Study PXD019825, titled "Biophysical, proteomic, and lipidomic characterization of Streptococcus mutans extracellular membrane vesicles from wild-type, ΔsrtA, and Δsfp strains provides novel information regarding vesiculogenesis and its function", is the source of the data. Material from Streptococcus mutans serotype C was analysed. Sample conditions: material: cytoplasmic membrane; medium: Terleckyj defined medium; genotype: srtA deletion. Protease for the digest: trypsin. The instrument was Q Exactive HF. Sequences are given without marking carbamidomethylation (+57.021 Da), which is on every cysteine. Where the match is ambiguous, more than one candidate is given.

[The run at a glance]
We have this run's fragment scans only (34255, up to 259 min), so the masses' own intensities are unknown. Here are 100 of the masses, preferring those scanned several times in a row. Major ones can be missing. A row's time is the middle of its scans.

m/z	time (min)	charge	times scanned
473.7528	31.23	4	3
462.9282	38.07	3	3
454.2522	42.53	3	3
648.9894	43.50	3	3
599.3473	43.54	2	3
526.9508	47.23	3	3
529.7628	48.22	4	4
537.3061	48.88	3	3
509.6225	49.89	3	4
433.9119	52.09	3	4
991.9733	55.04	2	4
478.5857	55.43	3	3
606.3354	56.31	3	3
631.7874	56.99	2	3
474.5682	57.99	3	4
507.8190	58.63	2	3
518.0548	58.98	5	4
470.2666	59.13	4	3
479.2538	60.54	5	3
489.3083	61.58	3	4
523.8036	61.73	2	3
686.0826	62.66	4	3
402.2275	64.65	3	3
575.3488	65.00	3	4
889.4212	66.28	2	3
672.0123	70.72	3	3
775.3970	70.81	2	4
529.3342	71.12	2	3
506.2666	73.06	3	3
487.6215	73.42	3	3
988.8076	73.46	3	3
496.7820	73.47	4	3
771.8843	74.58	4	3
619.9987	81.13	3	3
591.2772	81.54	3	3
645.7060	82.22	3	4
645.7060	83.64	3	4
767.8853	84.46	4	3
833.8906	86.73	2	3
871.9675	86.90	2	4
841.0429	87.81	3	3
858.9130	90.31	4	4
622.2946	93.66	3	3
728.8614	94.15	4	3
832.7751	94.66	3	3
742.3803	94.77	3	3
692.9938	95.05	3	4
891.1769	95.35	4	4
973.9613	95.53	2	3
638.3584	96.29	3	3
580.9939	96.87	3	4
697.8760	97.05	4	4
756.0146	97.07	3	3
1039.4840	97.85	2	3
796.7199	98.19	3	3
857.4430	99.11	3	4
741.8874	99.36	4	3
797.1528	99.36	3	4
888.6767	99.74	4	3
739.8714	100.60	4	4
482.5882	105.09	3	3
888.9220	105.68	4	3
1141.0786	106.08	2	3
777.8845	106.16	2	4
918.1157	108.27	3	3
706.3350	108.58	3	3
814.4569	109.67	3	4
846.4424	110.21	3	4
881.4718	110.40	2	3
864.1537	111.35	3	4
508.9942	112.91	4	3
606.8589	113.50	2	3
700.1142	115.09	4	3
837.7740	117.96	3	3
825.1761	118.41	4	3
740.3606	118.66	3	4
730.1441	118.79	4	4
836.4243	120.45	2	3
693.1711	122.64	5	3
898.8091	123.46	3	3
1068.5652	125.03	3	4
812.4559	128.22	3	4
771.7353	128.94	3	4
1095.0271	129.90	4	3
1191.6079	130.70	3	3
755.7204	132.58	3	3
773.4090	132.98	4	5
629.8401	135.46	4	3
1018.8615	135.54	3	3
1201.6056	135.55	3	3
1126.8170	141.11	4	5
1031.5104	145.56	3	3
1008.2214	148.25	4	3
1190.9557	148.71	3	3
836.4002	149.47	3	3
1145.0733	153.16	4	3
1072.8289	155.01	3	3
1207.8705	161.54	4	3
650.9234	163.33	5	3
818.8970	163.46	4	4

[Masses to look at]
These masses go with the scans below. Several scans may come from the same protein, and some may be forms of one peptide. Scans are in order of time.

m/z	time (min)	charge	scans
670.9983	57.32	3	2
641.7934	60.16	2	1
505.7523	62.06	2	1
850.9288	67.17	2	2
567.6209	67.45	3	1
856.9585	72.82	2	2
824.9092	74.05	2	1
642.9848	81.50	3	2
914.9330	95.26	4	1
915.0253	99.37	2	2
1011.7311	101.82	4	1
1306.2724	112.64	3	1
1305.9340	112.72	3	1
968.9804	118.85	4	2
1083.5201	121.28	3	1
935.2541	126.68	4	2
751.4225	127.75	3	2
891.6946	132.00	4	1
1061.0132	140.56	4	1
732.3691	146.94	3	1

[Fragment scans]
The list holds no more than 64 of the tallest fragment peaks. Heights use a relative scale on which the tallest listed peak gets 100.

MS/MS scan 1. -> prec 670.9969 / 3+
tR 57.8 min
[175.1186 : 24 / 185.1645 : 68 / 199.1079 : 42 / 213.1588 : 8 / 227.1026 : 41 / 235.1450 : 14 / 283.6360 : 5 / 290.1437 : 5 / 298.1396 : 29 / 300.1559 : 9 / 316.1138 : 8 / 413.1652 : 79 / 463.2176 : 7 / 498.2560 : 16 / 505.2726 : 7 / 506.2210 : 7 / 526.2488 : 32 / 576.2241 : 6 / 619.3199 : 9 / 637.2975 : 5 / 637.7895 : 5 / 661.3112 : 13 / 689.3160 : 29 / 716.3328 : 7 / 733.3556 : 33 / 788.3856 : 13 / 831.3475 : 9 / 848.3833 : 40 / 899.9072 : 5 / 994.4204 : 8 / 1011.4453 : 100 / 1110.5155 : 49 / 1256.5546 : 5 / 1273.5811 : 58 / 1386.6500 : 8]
Top candidate: VLPEADIYVYDNNSKDR - 0.99
Source protein: Uncharacterized protein (Q8KZ89)
Fragment annotation: 175.1186: y(1); 185.1645: a(2); 199.1079: internal-PE-CO; 213.1588: b(2); 227.1026: internal-PE; 290.1437: y(2); 298.1396: internal-PEA; 300.1559: internal-ADI; 316.1138: internal-EAD; 413.1652: internal-PEAD; 463.2176: internal-ADIY; 505.2726: y(4); 506.2210: y(8)++; 526.2488: internal-PEADI; 619.3199: y(5); 637.2975: y(10)++; 689.3160: internal-PEADIY; 716.3328: y(6)-NH3; 733.3556: y(6); 831.3475: y(7)-NH3; 848.3833: y(7); 899.9072: y(15)++; 994.4204: y(8)-NH3; 1011.4453: y(8); 1110.5155: y(9); 1256.5546: y(10)-NH3; 1273.5811: y(10); 1386.6500: y(11)

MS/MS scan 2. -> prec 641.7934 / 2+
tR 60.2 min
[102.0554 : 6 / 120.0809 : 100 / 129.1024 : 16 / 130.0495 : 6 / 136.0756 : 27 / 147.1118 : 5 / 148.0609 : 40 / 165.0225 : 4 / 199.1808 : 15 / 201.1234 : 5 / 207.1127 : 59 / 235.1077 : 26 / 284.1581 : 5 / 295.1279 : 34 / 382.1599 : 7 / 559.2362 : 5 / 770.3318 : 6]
Top candidate: VTENDQTISFE - 0.99
Source protein: Sucrose phosphorylase (gtfA, P10249)
Fragment annotation: 102.0554: immonium E; 120.0809: immonium F; 130.0495: y(1)-H2O; 148.0609: y(1); 201.1234: b(2); 207.1127: internal-SF-CO; 235.1077: internal-SF; 295.1279: y(2); 382.1599: y(3); 559.2362: b(5); 770.3318: b(7)-H2O

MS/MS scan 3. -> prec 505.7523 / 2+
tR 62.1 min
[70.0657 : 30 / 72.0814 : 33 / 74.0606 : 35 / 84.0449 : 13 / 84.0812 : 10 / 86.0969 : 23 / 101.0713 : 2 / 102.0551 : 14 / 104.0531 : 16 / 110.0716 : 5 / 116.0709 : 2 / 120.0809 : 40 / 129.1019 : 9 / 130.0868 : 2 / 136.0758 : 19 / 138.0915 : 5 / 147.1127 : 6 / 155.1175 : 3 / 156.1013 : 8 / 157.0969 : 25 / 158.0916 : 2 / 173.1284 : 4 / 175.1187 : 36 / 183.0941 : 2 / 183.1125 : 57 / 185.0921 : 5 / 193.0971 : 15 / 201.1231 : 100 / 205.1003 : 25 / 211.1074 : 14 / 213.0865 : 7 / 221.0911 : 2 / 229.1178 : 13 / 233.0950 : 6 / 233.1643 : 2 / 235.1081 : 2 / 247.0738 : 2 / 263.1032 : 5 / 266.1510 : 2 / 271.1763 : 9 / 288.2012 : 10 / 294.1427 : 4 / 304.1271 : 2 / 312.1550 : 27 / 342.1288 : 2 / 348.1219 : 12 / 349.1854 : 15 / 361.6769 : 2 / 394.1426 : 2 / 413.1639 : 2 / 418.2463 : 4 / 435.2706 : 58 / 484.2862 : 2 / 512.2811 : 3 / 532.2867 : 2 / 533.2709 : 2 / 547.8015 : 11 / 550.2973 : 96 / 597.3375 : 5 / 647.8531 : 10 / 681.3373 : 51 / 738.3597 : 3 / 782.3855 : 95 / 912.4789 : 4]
Top candidate: EVTMDFIR - 0.99
Source protein: Sucrose phosphorylase (gtfA, P10249)
Fragment annotation: 72.0814: immonium V; 74.0606: immonium T; 84.0449: immonium E-H2O; 86.0969: immonium L/I; 102.0551: a(1); 104.0531: immonium M; 120.0809: immonium F; 158.0916: y(1)-NH3; 175.1187: y(1); 201.1231: a(2); 205.1003: internal-TM-CO; 211.1074: b(2)-H2O; 229.1178: b(2); 233.0950: internal-TM; 235.1081: internal-DF-CO; 247.0738: internal-MD; 263.1032: internal-DF; 271.1763: y(2)-NH3; 288.2012: y(2); 312.1550: b(3)-H2O; 348.1219: internal-TMD; 394.1426: internal-MDF; 418.2463: y(3)-NH3; 435.2706: y(3); 532.2867: y(4)-H2O; 533.2709: y(4)-NH3; 550.2973: y(4); 681.3373: y(5); 782.3855: y(6)

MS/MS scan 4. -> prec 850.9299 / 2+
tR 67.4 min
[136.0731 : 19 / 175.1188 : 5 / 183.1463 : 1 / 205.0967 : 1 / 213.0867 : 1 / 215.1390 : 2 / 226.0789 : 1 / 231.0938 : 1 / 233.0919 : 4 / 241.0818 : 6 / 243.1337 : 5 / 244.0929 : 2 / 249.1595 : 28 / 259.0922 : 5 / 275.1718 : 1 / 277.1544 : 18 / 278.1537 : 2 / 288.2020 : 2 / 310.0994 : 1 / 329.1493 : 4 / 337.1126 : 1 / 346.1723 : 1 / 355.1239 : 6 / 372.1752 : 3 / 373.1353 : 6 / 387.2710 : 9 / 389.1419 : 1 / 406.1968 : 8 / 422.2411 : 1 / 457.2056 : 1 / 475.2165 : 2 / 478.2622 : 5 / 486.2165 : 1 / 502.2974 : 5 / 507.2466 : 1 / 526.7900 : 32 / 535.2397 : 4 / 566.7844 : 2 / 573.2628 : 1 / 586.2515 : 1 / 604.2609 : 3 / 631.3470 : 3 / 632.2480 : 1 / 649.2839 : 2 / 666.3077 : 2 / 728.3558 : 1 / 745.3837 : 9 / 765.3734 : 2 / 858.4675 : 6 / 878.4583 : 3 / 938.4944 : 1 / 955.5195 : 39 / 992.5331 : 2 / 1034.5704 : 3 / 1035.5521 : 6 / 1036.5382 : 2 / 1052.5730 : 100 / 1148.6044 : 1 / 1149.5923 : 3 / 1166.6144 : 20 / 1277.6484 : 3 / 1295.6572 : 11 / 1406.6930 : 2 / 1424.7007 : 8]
Top candidate: YLEENPPLNEDVIR - 0.99
Source protein: UPF0154 protein SMU_1719c (SMU_1719c, Q8DSQ4)
Fragment annotation: 136.0731: immonium Y; 175.1188: y(1); 215.1390: internal-LE-CO; 241.0818: internal-EE-H2O; 243.1337: internal-LE; 244.0929: internal-EN; 249.1595: a(2); 259.0922: internal-EE; 277.1544: b(2); 288.2020: y(2); 355.1239: internal-EEN-H2O; 372.1752: internal-LEE; 373.1353: internal-EEN; 387.2710: y(3); 406.1968: b(3); 422.2411: internal-NPPL; 478.2622: y(8)++; 486.2165: internal-LEEN; 502.2974: y(4); 507.2466: a(4); 526.7900: y(9)++; 535.2397: b(4); 649.2839: b(5); 666.3077: internal-PPLNED; 728.3558: y(6)-NH3; 745.3837: y(6); 858.4675: y(7); 938.4944: y(8)-NH3; 955.5195: y(8); 1034.5704: y(9)-H2O; 1035.5521: y(9)-NH3; 1052.5730: y(9); 1148.6044: y(10)-H2O; 1149.5923: y(10)-NH3; 1166.6144: y(10); 1277.6484: y(11)-H2O; 1295.6572: y(11); 1406.6930: y(12)-H2O; 1424.7007: y(12)

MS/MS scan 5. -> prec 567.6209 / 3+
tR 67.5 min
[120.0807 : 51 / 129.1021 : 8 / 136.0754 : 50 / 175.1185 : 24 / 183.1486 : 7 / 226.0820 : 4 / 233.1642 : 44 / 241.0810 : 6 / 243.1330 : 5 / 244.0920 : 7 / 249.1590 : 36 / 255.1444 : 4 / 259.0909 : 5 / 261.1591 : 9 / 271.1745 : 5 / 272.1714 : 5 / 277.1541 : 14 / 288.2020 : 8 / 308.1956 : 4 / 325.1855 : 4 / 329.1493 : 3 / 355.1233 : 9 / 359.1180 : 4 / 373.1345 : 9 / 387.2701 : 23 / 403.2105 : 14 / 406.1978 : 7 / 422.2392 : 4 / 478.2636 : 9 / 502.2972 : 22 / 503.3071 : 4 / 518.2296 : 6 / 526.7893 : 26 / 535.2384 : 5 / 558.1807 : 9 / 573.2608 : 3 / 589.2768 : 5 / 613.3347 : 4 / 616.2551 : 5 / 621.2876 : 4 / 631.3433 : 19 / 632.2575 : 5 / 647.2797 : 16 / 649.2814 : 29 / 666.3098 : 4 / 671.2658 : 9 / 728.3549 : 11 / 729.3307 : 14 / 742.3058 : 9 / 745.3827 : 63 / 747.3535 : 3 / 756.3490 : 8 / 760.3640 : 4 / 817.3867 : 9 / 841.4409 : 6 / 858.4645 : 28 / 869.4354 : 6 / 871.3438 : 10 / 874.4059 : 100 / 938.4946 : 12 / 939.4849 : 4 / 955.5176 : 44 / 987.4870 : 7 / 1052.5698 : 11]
Same neutral mass as scan 4, at another charge and at about the same time. Shared peaks include that scan's y(3), y(4), y(6), y(7), y(8), y(8)++, y(9) and y(9)++.
Top candidate: YLEENPPLNEDVIR - 0.99
Source protein: UPF0154 protein SMU_1719c (SMU_1719c, Q8DSQ4)
Fragment annotation: 136.0754: immonium Y; 175.1185: y(1); 226.0820: internal-EN-H2O; 241.0810: internal-EE-H2O; 243.1330: internal-LE; 244.0920: internal-EN; 249.1590: a(2); 259.0909: internal-EE; 271.1745: y(2)-NH3; 277.1541: b(2); 288.2020: y(2); 308.1956: internal-PPL; 325.1855: internal-PLN; 355.1233: internal-EEN-H2O; 359.1180: internal-NED; 373.1345: internal-EEN; 387.2701: y(3); 406.1978: b(3); 422.2392: internal-NPPL; 478.2636: y(8)++; 502.2972: y(4); 526.7893: y(9)++; 535.2384: b(4); 613.3347: y(5)-H2O; 621.2876: a(5); 631.3433: y(5); 632.2575: b(5)-NH3; 649.2814: b(5); 666.3098: internal-PPLNED; 728.3549: y(6)-NH3; 745.3827: y(6); 841.4409: y(7)-NH3; 858.4645: y(7); 938.4946: y(8)-NH3; 955.5176: y(8); 1052.5698: y(9)
Likely interfering peptide: FLGGIEDMPR (2+), giving 261.1591: b(2); 272.1714: y(2); 403.2105: y(3); 647.2797: y(5); 760.3640: y(6); 817.3867: y(7); 874.4059: y(8); 987.4870: y(9)

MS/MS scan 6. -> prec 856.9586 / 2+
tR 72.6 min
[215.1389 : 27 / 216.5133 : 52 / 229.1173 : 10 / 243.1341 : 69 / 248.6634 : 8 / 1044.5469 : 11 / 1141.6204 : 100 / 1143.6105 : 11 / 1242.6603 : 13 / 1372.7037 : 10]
Top candidate: IEVETPNEATIVIER - 0.60
Source protein: Sucrose phosphorylase (gtfA, P10249), if the peptide is right
Fragment annotation: 215.1389: a(2); 229.1173: internal-EV; 243.1341: b(2); 1141.6204: y(10); 1242.6603: y(11)

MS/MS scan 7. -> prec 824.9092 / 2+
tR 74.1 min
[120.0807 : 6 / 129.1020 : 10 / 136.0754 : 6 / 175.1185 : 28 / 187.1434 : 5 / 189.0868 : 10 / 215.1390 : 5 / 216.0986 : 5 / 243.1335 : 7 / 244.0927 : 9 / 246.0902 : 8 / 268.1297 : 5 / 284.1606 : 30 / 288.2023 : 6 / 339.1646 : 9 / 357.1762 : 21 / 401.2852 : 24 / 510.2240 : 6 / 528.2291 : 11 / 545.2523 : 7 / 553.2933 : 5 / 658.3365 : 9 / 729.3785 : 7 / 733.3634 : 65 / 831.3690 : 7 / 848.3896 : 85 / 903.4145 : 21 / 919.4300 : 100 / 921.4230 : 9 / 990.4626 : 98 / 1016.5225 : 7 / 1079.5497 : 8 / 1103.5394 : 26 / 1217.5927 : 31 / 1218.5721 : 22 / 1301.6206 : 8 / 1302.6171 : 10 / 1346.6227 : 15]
Top candidate: STIENLAAN[Deamidated]GCDLIR picked at isotope +1 - 0.90
Source protein: Sucrose phosphorylase (gtfA, P10249)
Fragment annotation: 175.1185: y(1); 187.1434: internal-TI-CO; 189.0868: b(2); 215.1390: internal-TI; 216.0986: internal-EN-CO; 243.1335: internal-IE; 244.0927: internal-EN; 284.1606: b(3)-H2O; 288.2023: y(2); 339.1646: internal-IEN-H2O; 357.1762: internal-IEN; 401.2852: y(3); 528.2291: b(5)-NH3; 545.2523: b(5); 658.3365: b(6); 729.3785: b(7); 733.3634: y(6); 831.3690: y(7)-NH3; 848.3896: y(7); 919.4300: y(8); 990.4626: y(9); 1103.5394: y(10); 1217.5927: y(11); 1346.6227: y(12)

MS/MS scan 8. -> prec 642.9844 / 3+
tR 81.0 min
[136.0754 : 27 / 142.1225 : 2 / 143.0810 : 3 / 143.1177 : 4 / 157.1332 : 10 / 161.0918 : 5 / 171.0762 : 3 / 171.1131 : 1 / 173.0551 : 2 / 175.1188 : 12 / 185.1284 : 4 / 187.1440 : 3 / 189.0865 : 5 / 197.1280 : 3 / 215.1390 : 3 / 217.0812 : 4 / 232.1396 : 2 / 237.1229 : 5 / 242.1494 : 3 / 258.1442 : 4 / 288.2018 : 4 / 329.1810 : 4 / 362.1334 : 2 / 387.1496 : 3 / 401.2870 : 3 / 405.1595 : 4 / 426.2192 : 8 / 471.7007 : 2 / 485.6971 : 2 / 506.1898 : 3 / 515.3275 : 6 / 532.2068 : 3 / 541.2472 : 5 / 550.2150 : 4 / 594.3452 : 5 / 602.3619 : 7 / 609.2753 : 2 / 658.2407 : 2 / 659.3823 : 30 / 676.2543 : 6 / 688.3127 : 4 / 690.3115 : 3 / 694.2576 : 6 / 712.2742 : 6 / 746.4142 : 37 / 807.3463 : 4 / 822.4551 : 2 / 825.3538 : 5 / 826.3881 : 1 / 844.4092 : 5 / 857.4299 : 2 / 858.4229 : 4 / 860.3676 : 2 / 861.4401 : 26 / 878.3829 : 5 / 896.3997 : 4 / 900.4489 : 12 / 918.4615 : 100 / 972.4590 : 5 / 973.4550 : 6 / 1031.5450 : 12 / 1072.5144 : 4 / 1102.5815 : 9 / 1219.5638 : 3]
Top candidate: no peptide assigned

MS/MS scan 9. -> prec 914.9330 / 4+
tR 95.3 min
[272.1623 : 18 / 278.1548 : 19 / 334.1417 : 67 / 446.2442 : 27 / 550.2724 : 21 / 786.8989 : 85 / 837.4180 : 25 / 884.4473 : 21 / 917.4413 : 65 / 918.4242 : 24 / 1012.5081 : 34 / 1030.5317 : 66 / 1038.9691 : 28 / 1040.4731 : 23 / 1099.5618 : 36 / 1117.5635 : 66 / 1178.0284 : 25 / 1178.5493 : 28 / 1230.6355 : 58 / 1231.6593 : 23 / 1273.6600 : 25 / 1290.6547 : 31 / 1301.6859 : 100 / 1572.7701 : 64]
Top candidate: unidentified

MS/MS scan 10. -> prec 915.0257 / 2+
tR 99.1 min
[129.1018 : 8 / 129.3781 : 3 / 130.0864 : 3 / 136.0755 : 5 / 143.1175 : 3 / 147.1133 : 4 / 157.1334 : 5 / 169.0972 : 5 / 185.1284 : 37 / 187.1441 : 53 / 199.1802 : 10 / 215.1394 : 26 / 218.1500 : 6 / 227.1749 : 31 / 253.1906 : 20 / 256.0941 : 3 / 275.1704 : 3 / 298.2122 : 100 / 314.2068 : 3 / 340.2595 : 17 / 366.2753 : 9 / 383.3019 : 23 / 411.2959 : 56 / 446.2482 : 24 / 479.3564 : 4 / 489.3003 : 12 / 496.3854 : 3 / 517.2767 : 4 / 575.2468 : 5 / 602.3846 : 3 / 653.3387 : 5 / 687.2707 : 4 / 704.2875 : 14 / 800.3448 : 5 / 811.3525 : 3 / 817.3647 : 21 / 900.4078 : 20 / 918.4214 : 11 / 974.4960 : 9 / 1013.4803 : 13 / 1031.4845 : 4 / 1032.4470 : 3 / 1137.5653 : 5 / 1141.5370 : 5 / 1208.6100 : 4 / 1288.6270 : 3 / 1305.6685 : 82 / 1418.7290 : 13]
Top candidate: IAILLPAYNEEITIQK - 0.99
Source protein: Uncharacterized protein (Q8KZ89)
Fragment annotation: 129.1018: y(1)-H2O; 130.0864: y(1)-NH3; 136.0755: immonium Y; 147.1133: y(1); 157.1334: a(2); 169.0972: internal-PA; 185.1284: b(2); 187.1441: internal-IT-CO; 199.1802: internal-IL-CO; 215.1394: internal-IT; 227.1749: internal-IL; 275.1704: y(2); 298.2122: b(3); 340.2595: internal-ILL; 383.3019: a(4); 411.2959: b(4); 489.3003: y(4); 575.2468: internal-PAYNE; 602.3846: y(5); 653.3387: y(11)++; 704.2875: internal-PAYNEE; 974.4960: y(8); 1137.5653: y(9); 1208.6100: y(10); 1288.6270: y(11)-NH3; 1305.6685: y(11); 1418.7290: y(12)

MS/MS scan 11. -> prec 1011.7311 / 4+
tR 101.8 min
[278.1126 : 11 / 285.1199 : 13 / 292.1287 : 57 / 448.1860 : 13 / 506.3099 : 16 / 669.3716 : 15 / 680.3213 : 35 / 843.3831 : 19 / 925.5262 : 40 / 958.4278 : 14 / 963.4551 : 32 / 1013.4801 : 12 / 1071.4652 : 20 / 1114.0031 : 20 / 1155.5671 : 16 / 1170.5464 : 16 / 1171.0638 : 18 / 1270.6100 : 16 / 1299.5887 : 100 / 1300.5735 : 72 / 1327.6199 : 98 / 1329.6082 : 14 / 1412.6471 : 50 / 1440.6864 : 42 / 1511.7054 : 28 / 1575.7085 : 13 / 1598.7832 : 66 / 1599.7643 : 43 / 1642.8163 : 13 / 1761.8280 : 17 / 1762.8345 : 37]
Top candidate: KYSTAEYNNLDIYQINSTYYSALGDDDQKYFLAR picked at isotope +1 - 0.98
Source protein: Sucrose phosphorylase (gtfA, P10249)
Fragment annotation: 278.1126: internal-YN; 292.1287: internal-YQ; 506.3099: y(4); 669.3716: y(5); 680.3213: b(6); 843.3831: b(7); 925.5262: y(7); 1013.4801: y(17)++; 1071.4652: b(9); 1114.0031: y(19)++; 1155.5671: y(9); 1170.5464: y(20)++; 1270.6100: y(10); 1299.5887: b(11); 1327.6199: y(11); 1412.6471: b(12); 1440.6864: y(12); 1575.7085: b(13); 1598.7832: y(14); 1761.8280: y(15); 1762.8345: y(15) 13C

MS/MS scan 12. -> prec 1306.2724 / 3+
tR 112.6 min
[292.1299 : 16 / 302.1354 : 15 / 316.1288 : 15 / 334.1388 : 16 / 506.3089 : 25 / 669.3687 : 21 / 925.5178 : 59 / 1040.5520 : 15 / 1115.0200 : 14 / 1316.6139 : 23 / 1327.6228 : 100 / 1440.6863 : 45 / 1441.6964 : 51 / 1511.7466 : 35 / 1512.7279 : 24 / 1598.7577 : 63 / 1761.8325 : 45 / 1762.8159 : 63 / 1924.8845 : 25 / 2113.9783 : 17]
Top candidate: YSTAEYNNLDIYQIN[Deamidated]STYYSALGDDDQKYFLAR picked at isotope +1 - 0.40; else YSTAEYNNLDIYQINSTYYSALGDDDQKYFLAR picked at isotope +2 - 0.30; else YSTAEYNNLDIYQ[Deamidated]INSTYYSALGDDDQKYFLAR picked at isotope +1 - 0.10
Source protein: Sucrose phosphorylase (gtfA, P10249), if the peptide is right
Fragment annotation (first sequence): 292.1299: internal-YQ; 302.1354: internal-TAE; 334.1388: b(3)-H2O; 506.3089: y(4); 669.3687: y(5); 925.5178: y(7); 1040.5520: y(8); 1316.6139: y(22)++; 1327.6228: y(11); 1440.6863: y(12); 1441.6964: y(12) 13C; 1511.7466: y(13); 1598.7577: y(14); 1761.8325: y(15); 1924.8845: y(16)

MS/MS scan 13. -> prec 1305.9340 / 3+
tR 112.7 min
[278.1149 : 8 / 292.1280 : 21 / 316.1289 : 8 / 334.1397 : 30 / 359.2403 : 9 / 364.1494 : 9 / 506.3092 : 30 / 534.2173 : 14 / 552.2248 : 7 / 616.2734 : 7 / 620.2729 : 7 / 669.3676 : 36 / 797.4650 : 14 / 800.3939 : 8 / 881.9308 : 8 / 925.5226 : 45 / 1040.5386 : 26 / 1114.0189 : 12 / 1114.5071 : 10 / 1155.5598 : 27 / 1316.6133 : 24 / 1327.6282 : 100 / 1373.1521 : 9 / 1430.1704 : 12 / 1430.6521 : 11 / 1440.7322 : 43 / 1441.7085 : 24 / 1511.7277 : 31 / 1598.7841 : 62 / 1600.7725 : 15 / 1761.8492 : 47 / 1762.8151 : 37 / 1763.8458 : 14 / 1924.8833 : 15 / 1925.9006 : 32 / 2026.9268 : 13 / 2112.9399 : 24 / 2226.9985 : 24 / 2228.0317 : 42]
Top candidate: YSTAEYNNLDIYQIN[Deamidated]STYYSALGDDDQKYFLAR - 0.45; else YSTAEYNNLDIYQ[Deamidated]INSTYYSALGDDDQKYFLAR - 0.20
Source protein: Sucrose phosphorylase (gtfA, P10249), if the peptide is right
Fragment annotation (first sequence): 278.1149: internal-YN; 292.1280: internal-YQ; 334.1397: b(3)-H2O; 359.2403: y(3); 364.1494: internal-AEY; 506.3092: y(4); 534.2173: b(5)-H2O; 552.2248: b(5); 669.3676: y(5); 797.4650: y(6); 925.5226: y(7); 1040.5386: y(8); 1114.5071: y(19)++; 1155.5598: y(9); 1316.6133: y(22)++; 1327.6282: y(11); 1373.1521: y(23)++; 1430.6521: y(24)++; 1440.7322: y(12); 1511.7277: y(13); 1598.7841: y(14); 1761.8492: y(15); 1924.8833: y(16); 1925.9006: y(16) 13C; 2228.0317: y(19)

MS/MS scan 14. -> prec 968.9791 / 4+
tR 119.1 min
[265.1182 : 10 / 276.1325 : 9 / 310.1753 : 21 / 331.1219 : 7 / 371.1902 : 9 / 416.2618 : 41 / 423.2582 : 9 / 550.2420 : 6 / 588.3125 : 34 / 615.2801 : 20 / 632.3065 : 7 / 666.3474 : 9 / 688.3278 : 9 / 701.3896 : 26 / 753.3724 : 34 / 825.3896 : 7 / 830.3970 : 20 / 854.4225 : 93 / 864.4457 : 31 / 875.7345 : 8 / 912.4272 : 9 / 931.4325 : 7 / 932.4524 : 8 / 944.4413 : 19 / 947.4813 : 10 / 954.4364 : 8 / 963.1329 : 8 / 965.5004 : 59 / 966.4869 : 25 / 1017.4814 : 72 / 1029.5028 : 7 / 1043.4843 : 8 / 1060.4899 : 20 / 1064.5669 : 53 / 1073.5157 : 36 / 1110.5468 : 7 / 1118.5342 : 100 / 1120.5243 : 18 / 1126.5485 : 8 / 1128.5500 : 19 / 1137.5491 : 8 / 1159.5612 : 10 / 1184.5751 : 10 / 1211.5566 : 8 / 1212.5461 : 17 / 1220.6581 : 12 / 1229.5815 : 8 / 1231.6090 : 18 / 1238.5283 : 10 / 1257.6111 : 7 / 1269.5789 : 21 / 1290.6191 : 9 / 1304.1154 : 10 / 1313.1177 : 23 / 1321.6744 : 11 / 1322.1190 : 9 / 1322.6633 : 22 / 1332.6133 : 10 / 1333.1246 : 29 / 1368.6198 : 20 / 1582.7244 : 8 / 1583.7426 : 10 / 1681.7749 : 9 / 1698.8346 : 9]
Top candidate: QFTTLDTHDGIGVVDVKDILTDEEITYTSNELYK - 0.90
Source protein: Sucrose phosphorylase (gtfA, P10249)
Fragment annotation: 265.1182: internal-TY; 276.1325: b(2); 310.1753: y(2); 331.1219: internal-SNE; 371.1902: internal-GVVD; 423.2582: y(3); 550.2420: b(10)-NH3++; 666.3474: y(5); 688.3278: b(6)-H2O; 753.3724: y(6); 854.4225: y(7); 944.4413: b(8); 966.4869: y(16)++; 1017.4814: y(8); 1118.5342: y(9); 1128.5500: y(19)-H2O++; 1211.5566: b(11)-H2O; 1212.5461: b(11)-NH3; 1229.5815: b(11); 1231.6090: y(10); 1269.5789: b(12)-NH3; 1313.1177: b(24)-NH3++; 1322.6633: y(23)++; 1368.6198: b(13)-NH3; 1582.7244: b(15)-NH3; 1681.7749: b(16)-NH3; 1698.8346: b(16)

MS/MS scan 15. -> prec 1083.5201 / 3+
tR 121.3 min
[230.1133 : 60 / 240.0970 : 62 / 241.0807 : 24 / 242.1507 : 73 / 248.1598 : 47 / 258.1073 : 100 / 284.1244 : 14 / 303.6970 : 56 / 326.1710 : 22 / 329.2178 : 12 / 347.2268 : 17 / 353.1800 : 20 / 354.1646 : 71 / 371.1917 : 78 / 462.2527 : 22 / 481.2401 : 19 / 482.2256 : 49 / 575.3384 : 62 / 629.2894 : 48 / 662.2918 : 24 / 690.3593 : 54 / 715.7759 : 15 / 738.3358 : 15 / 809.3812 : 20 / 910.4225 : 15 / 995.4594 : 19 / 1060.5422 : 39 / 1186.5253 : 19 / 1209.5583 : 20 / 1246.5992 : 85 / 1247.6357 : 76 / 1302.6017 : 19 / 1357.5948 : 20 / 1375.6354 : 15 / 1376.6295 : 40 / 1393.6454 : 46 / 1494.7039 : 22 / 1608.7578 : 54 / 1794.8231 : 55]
Top candidate: QEIQFADGSVEHLWNTFGEEQIDLDVTK - 0.90
Source protein: Sucrose phosphorylase (gtfA, P10249)
Fragment annotation: 230.1133: a(2); 240.0970: b(2)-H2O; 241.0807: b(2)-NH3; 248.1598: y(2); 258.1073: b(2); 329.2178: y(3)-H2O; 347.2268: y(3); 353.1800: b(3)-H2O; 354.1646: b(3)-NH3; 371.1917: b(3); 462.2527: y(4); 481.2401: b(4)-H2O; 482.2256: b(4)-NH3; 575.3384: y(5); 629.2894: b(5)-NH3; 662.2918: b(12)-H2O++; 690.3593: y(6); 1060.5422: y(9); 1186.5253: b(11)-H2O; 1246.5992: y(11); 1375.6354: y(24)++; 1376.6295: y(12)-NH3; 1393.6454: y(12); 1494.7039: y(13); 1608.7578: y(14); 1794.8231: y(15)

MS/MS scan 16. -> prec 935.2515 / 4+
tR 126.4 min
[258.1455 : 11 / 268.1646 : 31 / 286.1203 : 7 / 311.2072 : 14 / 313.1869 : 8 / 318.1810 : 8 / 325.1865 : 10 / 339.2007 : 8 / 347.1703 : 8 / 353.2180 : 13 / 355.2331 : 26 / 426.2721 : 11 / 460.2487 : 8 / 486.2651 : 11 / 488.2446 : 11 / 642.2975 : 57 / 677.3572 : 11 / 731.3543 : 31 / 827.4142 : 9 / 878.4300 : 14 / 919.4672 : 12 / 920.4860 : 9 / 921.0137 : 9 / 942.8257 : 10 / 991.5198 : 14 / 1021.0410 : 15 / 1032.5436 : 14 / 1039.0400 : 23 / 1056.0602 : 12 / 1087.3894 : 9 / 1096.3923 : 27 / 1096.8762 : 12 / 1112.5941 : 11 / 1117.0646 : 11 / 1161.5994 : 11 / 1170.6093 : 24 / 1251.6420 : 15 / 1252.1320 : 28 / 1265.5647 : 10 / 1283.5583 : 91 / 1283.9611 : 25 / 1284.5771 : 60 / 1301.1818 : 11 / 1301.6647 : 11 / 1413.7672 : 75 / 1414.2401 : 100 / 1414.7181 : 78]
Top candidate: LIQAFAPGIPQ[Deamidated]VYYVGFLAGKNDLELLESTKEGR - 0.25; else LIQAFAPGIPQVYYVGFLAGKNDLELLESTKEGR picked at isotope +1 - 0.20; else LIQAFAPGIPQVYYVGFLAGKN[Deamidated]DLELLESTKEGR - 0.20
Source protein: Sucrose phosphorylase (gtfA, P10249), if the peptide is right
Fragment annotation (first sequence): 268.1646: internal-PGI; 313.1869: internal-IQA; 318.1810: internal-GFL; 339.2007: internal-APGI; 347.1703: internal-QAF; 355.2331: b(3); 426.2721: b(4); 460.2487: y(8)++; 677.3572: y(6); 919.4672: y(8); 1039.0400: y(19)++; 1161.5994: y(10); 1251.6420: y(22)++; 1301.1818: y(23)++; 1414.2401: y(25)++

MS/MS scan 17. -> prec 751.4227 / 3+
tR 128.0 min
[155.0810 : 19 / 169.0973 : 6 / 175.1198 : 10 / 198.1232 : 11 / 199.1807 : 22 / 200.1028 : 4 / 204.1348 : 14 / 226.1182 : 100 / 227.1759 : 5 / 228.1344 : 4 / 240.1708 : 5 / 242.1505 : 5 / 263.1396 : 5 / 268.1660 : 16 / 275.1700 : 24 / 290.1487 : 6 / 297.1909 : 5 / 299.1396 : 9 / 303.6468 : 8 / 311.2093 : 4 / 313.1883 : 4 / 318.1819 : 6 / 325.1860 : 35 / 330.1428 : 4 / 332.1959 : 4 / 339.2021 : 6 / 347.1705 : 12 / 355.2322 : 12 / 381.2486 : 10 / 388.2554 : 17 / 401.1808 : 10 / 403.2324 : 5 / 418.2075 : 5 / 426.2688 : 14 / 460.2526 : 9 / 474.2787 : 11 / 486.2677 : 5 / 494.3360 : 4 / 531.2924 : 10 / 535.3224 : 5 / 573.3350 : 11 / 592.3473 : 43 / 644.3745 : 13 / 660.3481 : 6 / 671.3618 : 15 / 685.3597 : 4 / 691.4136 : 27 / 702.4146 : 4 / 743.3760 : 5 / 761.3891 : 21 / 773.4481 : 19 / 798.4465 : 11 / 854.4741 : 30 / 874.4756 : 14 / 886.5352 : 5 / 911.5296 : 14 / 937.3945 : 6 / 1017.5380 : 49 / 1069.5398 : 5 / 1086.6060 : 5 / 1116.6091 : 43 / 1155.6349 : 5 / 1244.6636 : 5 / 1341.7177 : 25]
Top candidate: LIQAFAPGIPQVYYVGFLAGK - 0.99
Source protein: Sucrose phosphorylase (gtfA, P10249)
Fragment annotation: 155.0810: internal-PG; 169.0973: internal-AP; 198.1232: internal-PQ-CO; 199.1807: a(2); 200.1028: internal-QA; 204.1348: y(2); 226.1182: internal-PQ; 227.1759: b(2); 228.1344: internal-QV; 242.1505: internal-IQ; 263.1396: internal-VY; 268.1660: y(5)++; 275.1700: y(3); 290.1487: internal-AFA; 313.1883: internal-IQA; 318.1819: internal-GFL; 325.1860: internal-PQV; 332.1959: internal-FLA; 339.2021: internal-IPQ; 347.1705: internal-QAF; 355.2322: b(3); 388.2554: y(4); 418.2075: internal-QAFA; 426.2688: b(4); 460.2526: internal-IQAF; 535.3224: y(5); 573.3350: b(5); 592.3473: y(6); 644.3745: b(6); 671.3618: y(12)++; 691.4136: y(7); 798.4465: b(8); 854.4741: y(8); 911.5296: b(9); 1017.5380: y(9); 1116.6091: y(10); 1244.6636: y(11); 1341.7177: y(12)

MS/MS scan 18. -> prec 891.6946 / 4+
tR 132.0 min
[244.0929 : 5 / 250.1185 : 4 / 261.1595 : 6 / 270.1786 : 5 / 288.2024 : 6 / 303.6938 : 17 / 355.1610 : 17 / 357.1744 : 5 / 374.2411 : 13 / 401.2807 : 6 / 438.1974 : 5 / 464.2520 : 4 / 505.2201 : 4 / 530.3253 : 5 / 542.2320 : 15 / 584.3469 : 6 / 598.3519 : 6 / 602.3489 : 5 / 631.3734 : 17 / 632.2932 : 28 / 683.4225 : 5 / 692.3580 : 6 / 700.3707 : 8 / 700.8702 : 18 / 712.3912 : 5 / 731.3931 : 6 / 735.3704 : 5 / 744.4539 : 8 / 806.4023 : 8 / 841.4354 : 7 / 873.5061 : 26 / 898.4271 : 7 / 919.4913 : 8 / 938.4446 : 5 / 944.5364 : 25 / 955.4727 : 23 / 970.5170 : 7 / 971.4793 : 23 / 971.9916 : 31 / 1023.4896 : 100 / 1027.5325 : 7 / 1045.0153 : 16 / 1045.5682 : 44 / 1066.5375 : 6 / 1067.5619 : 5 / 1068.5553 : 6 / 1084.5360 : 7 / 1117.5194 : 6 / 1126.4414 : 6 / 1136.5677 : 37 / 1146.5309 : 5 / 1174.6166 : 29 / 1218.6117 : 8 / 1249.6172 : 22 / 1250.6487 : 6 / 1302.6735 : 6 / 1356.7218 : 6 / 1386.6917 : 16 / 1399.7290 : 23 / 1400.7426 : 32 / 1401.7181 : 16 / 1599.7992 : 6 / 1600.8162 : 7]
Top candidate: NLKELNENIENYFGDAVGGVHLLPFFPSTGDR picked at isotope +1 - 0.80; else NLKELNENIEN[Deamidated]YFGDAVGGVHLLPFFPSTGDR - 0.10
Source protein: Sucrose phosphorylase (gtfA, P10249)
Fragment annotation (first sequence): 357.1744: internal-ELN; 598.3519: b(5); 632.2932: y(6); 712.3912: b(6); 841.4354: b(7); 938.4446: b(8)-NH3; 955.4727: b(8); 971.4793: y(19)++; 1023.4896: y(9); 1045.0153: y(20)++; 1068.5553: b(9); 1136.5677: y(10); 1386.6917: y(12); 1599.7992: y(15); 1600.8162: y(15) 13C

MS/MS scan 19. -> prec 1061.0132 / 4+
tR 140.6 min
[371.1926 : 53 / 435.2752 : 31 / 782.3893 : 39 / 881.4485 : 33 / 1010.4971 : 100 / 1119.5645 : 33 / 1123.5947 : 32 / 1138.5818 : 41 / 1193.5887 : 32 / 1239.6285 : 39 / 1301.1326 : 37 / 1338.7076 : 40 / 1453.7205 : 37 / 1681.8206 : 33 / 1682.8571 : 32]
Top candidate: QEIQFADGSVEHLWNTFGEEQIDLDVTKEVTMDFIR picked at isotope +1 - 0.75; else QEIQFADGSVEHLWN[Deamidated]TFGEEQIDLDVTKEVTMDFIR - 0.10
Source protein: Sucrose phosphorylase (gtfA, P10249)
Fragment annotation (first sequence): 371.1926: b(3); 435.2752: y(3); 782.3893: y(6); 881.4485: y(7); 1010.4971: y(8); 1119.5645: y(19)++; 1138.5818: y(9); 1239.6285: y(10); 1338.7076: y(11); 1453.7205: y(12); 1681.8206: y(14)

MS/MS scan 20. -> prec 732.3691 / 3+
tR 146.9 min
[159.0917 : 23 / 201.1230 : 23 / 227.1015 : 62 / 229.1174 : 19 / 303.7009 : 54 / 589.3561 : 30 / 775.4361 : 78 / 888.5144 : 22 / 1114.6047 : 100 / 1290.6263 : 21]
Top candidate: LDTNDFFVEPEIWTLLDK - 0.90
Source protein: Sucrose phosphorylase (gtfA, P10249)
Fragment annotation: 159.0917: immonium W; 201.1230: a(2); 227.1015: internal-EP; 229.1174: b(2); 589.3561: y(5); 775.4361: y(6); 888.5144: y(7); 1114.6047: y(9)

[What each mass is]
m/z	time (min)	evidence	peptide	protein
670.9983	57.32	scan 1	VLPEADIYVYDNNSKDR	Uncharacterized protein (Q8KZ89)
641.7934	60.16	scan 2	VTENDQTISFE	gtfA
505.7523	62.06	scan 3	EVTMDFIR	gtfA
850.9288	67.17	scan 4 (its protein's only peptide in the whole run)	YLEENPPLNEDVIR	SMU_1719c (rests on one peptide)
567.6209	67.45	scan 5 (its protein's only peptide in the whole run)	YLEENPPLNEDVIR	SMU_1719c (rests on one peptide)
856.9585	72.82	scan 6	IEVETPNEATIVIER (uncertain)	gtfA, if the peptide is right
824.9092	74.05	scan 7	STIENLAAN[Deamidated]GCDLIR picked at isotope +1	gtfA
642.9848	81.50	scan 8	unassigned	-
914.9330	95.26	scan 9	unassigned	-
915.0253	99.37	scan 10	IAILLPAYNEEITIQK	Uncharacterized protein (Q8KZ89)
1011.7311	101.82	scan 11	KYSTAEYNNLDIYQINSTYYSALGDDDQKYFLAR picked at isotope +1	gtfA
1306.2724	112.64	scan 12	YSTAEYNNLDIYQIN[Deamidated]STYYSALGDDDQKYFLAR picked at isotope +1 (only a guess)	gtfA, if the peptide is right
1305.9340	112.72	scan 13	YSTAEYNNLDIYQIN[Deamidated]STYYSALGDDDQKYFLAR (only a guess)	gtfA, if the peptide is right
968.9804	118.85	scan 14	QFTTLDTHDGIGVVDVKDILTDEEITYTSNELYK	gtfA
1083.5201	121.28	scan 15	QEIQFADGSVEHLWNTFGEEQIDLDVTK	gtfA
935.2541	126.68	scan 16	LIQAFAPGIPQ[Deamidated]VYYVGFLAGKNDLELLESTKEGR (only a guess)	gtfA, if the peptide is right
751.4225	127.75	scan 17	LIQAFAPGIPQVYYVGFLAGK	gtfA
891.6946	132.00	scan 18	NLKELNENIENYFGDAVGGVHLLPFFPSTGDR picked at isotope +1 (uncertain)	gtfA
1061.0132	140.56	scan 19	QEIQFADGSVEHLWNTFGEEQIDLDVTKEVTMDFIR picked at isotope +1 (uncertain)	gtfA
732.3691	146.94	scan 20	LDTNDFFVEPEIWTLLDK	gtfA

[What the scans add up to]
- Scans 1 and 10: 2 peptides of Uncharacterized protein (Q8KZ89). These scans cover residues 5-20 and 28-44 of its 312 residues.
- Scans 2, 3, 7, 11, 14, 15, 17, 18, 19 and 20: 10 peptides of Sucrose phosphorylase (gtfA, P10249). These scans cover residues 19-50, 141-191, 202-219, 284-317, 325-379 and 471-481 of its 481 residues. Scans 6, 12, 13 and 16 may belong here too.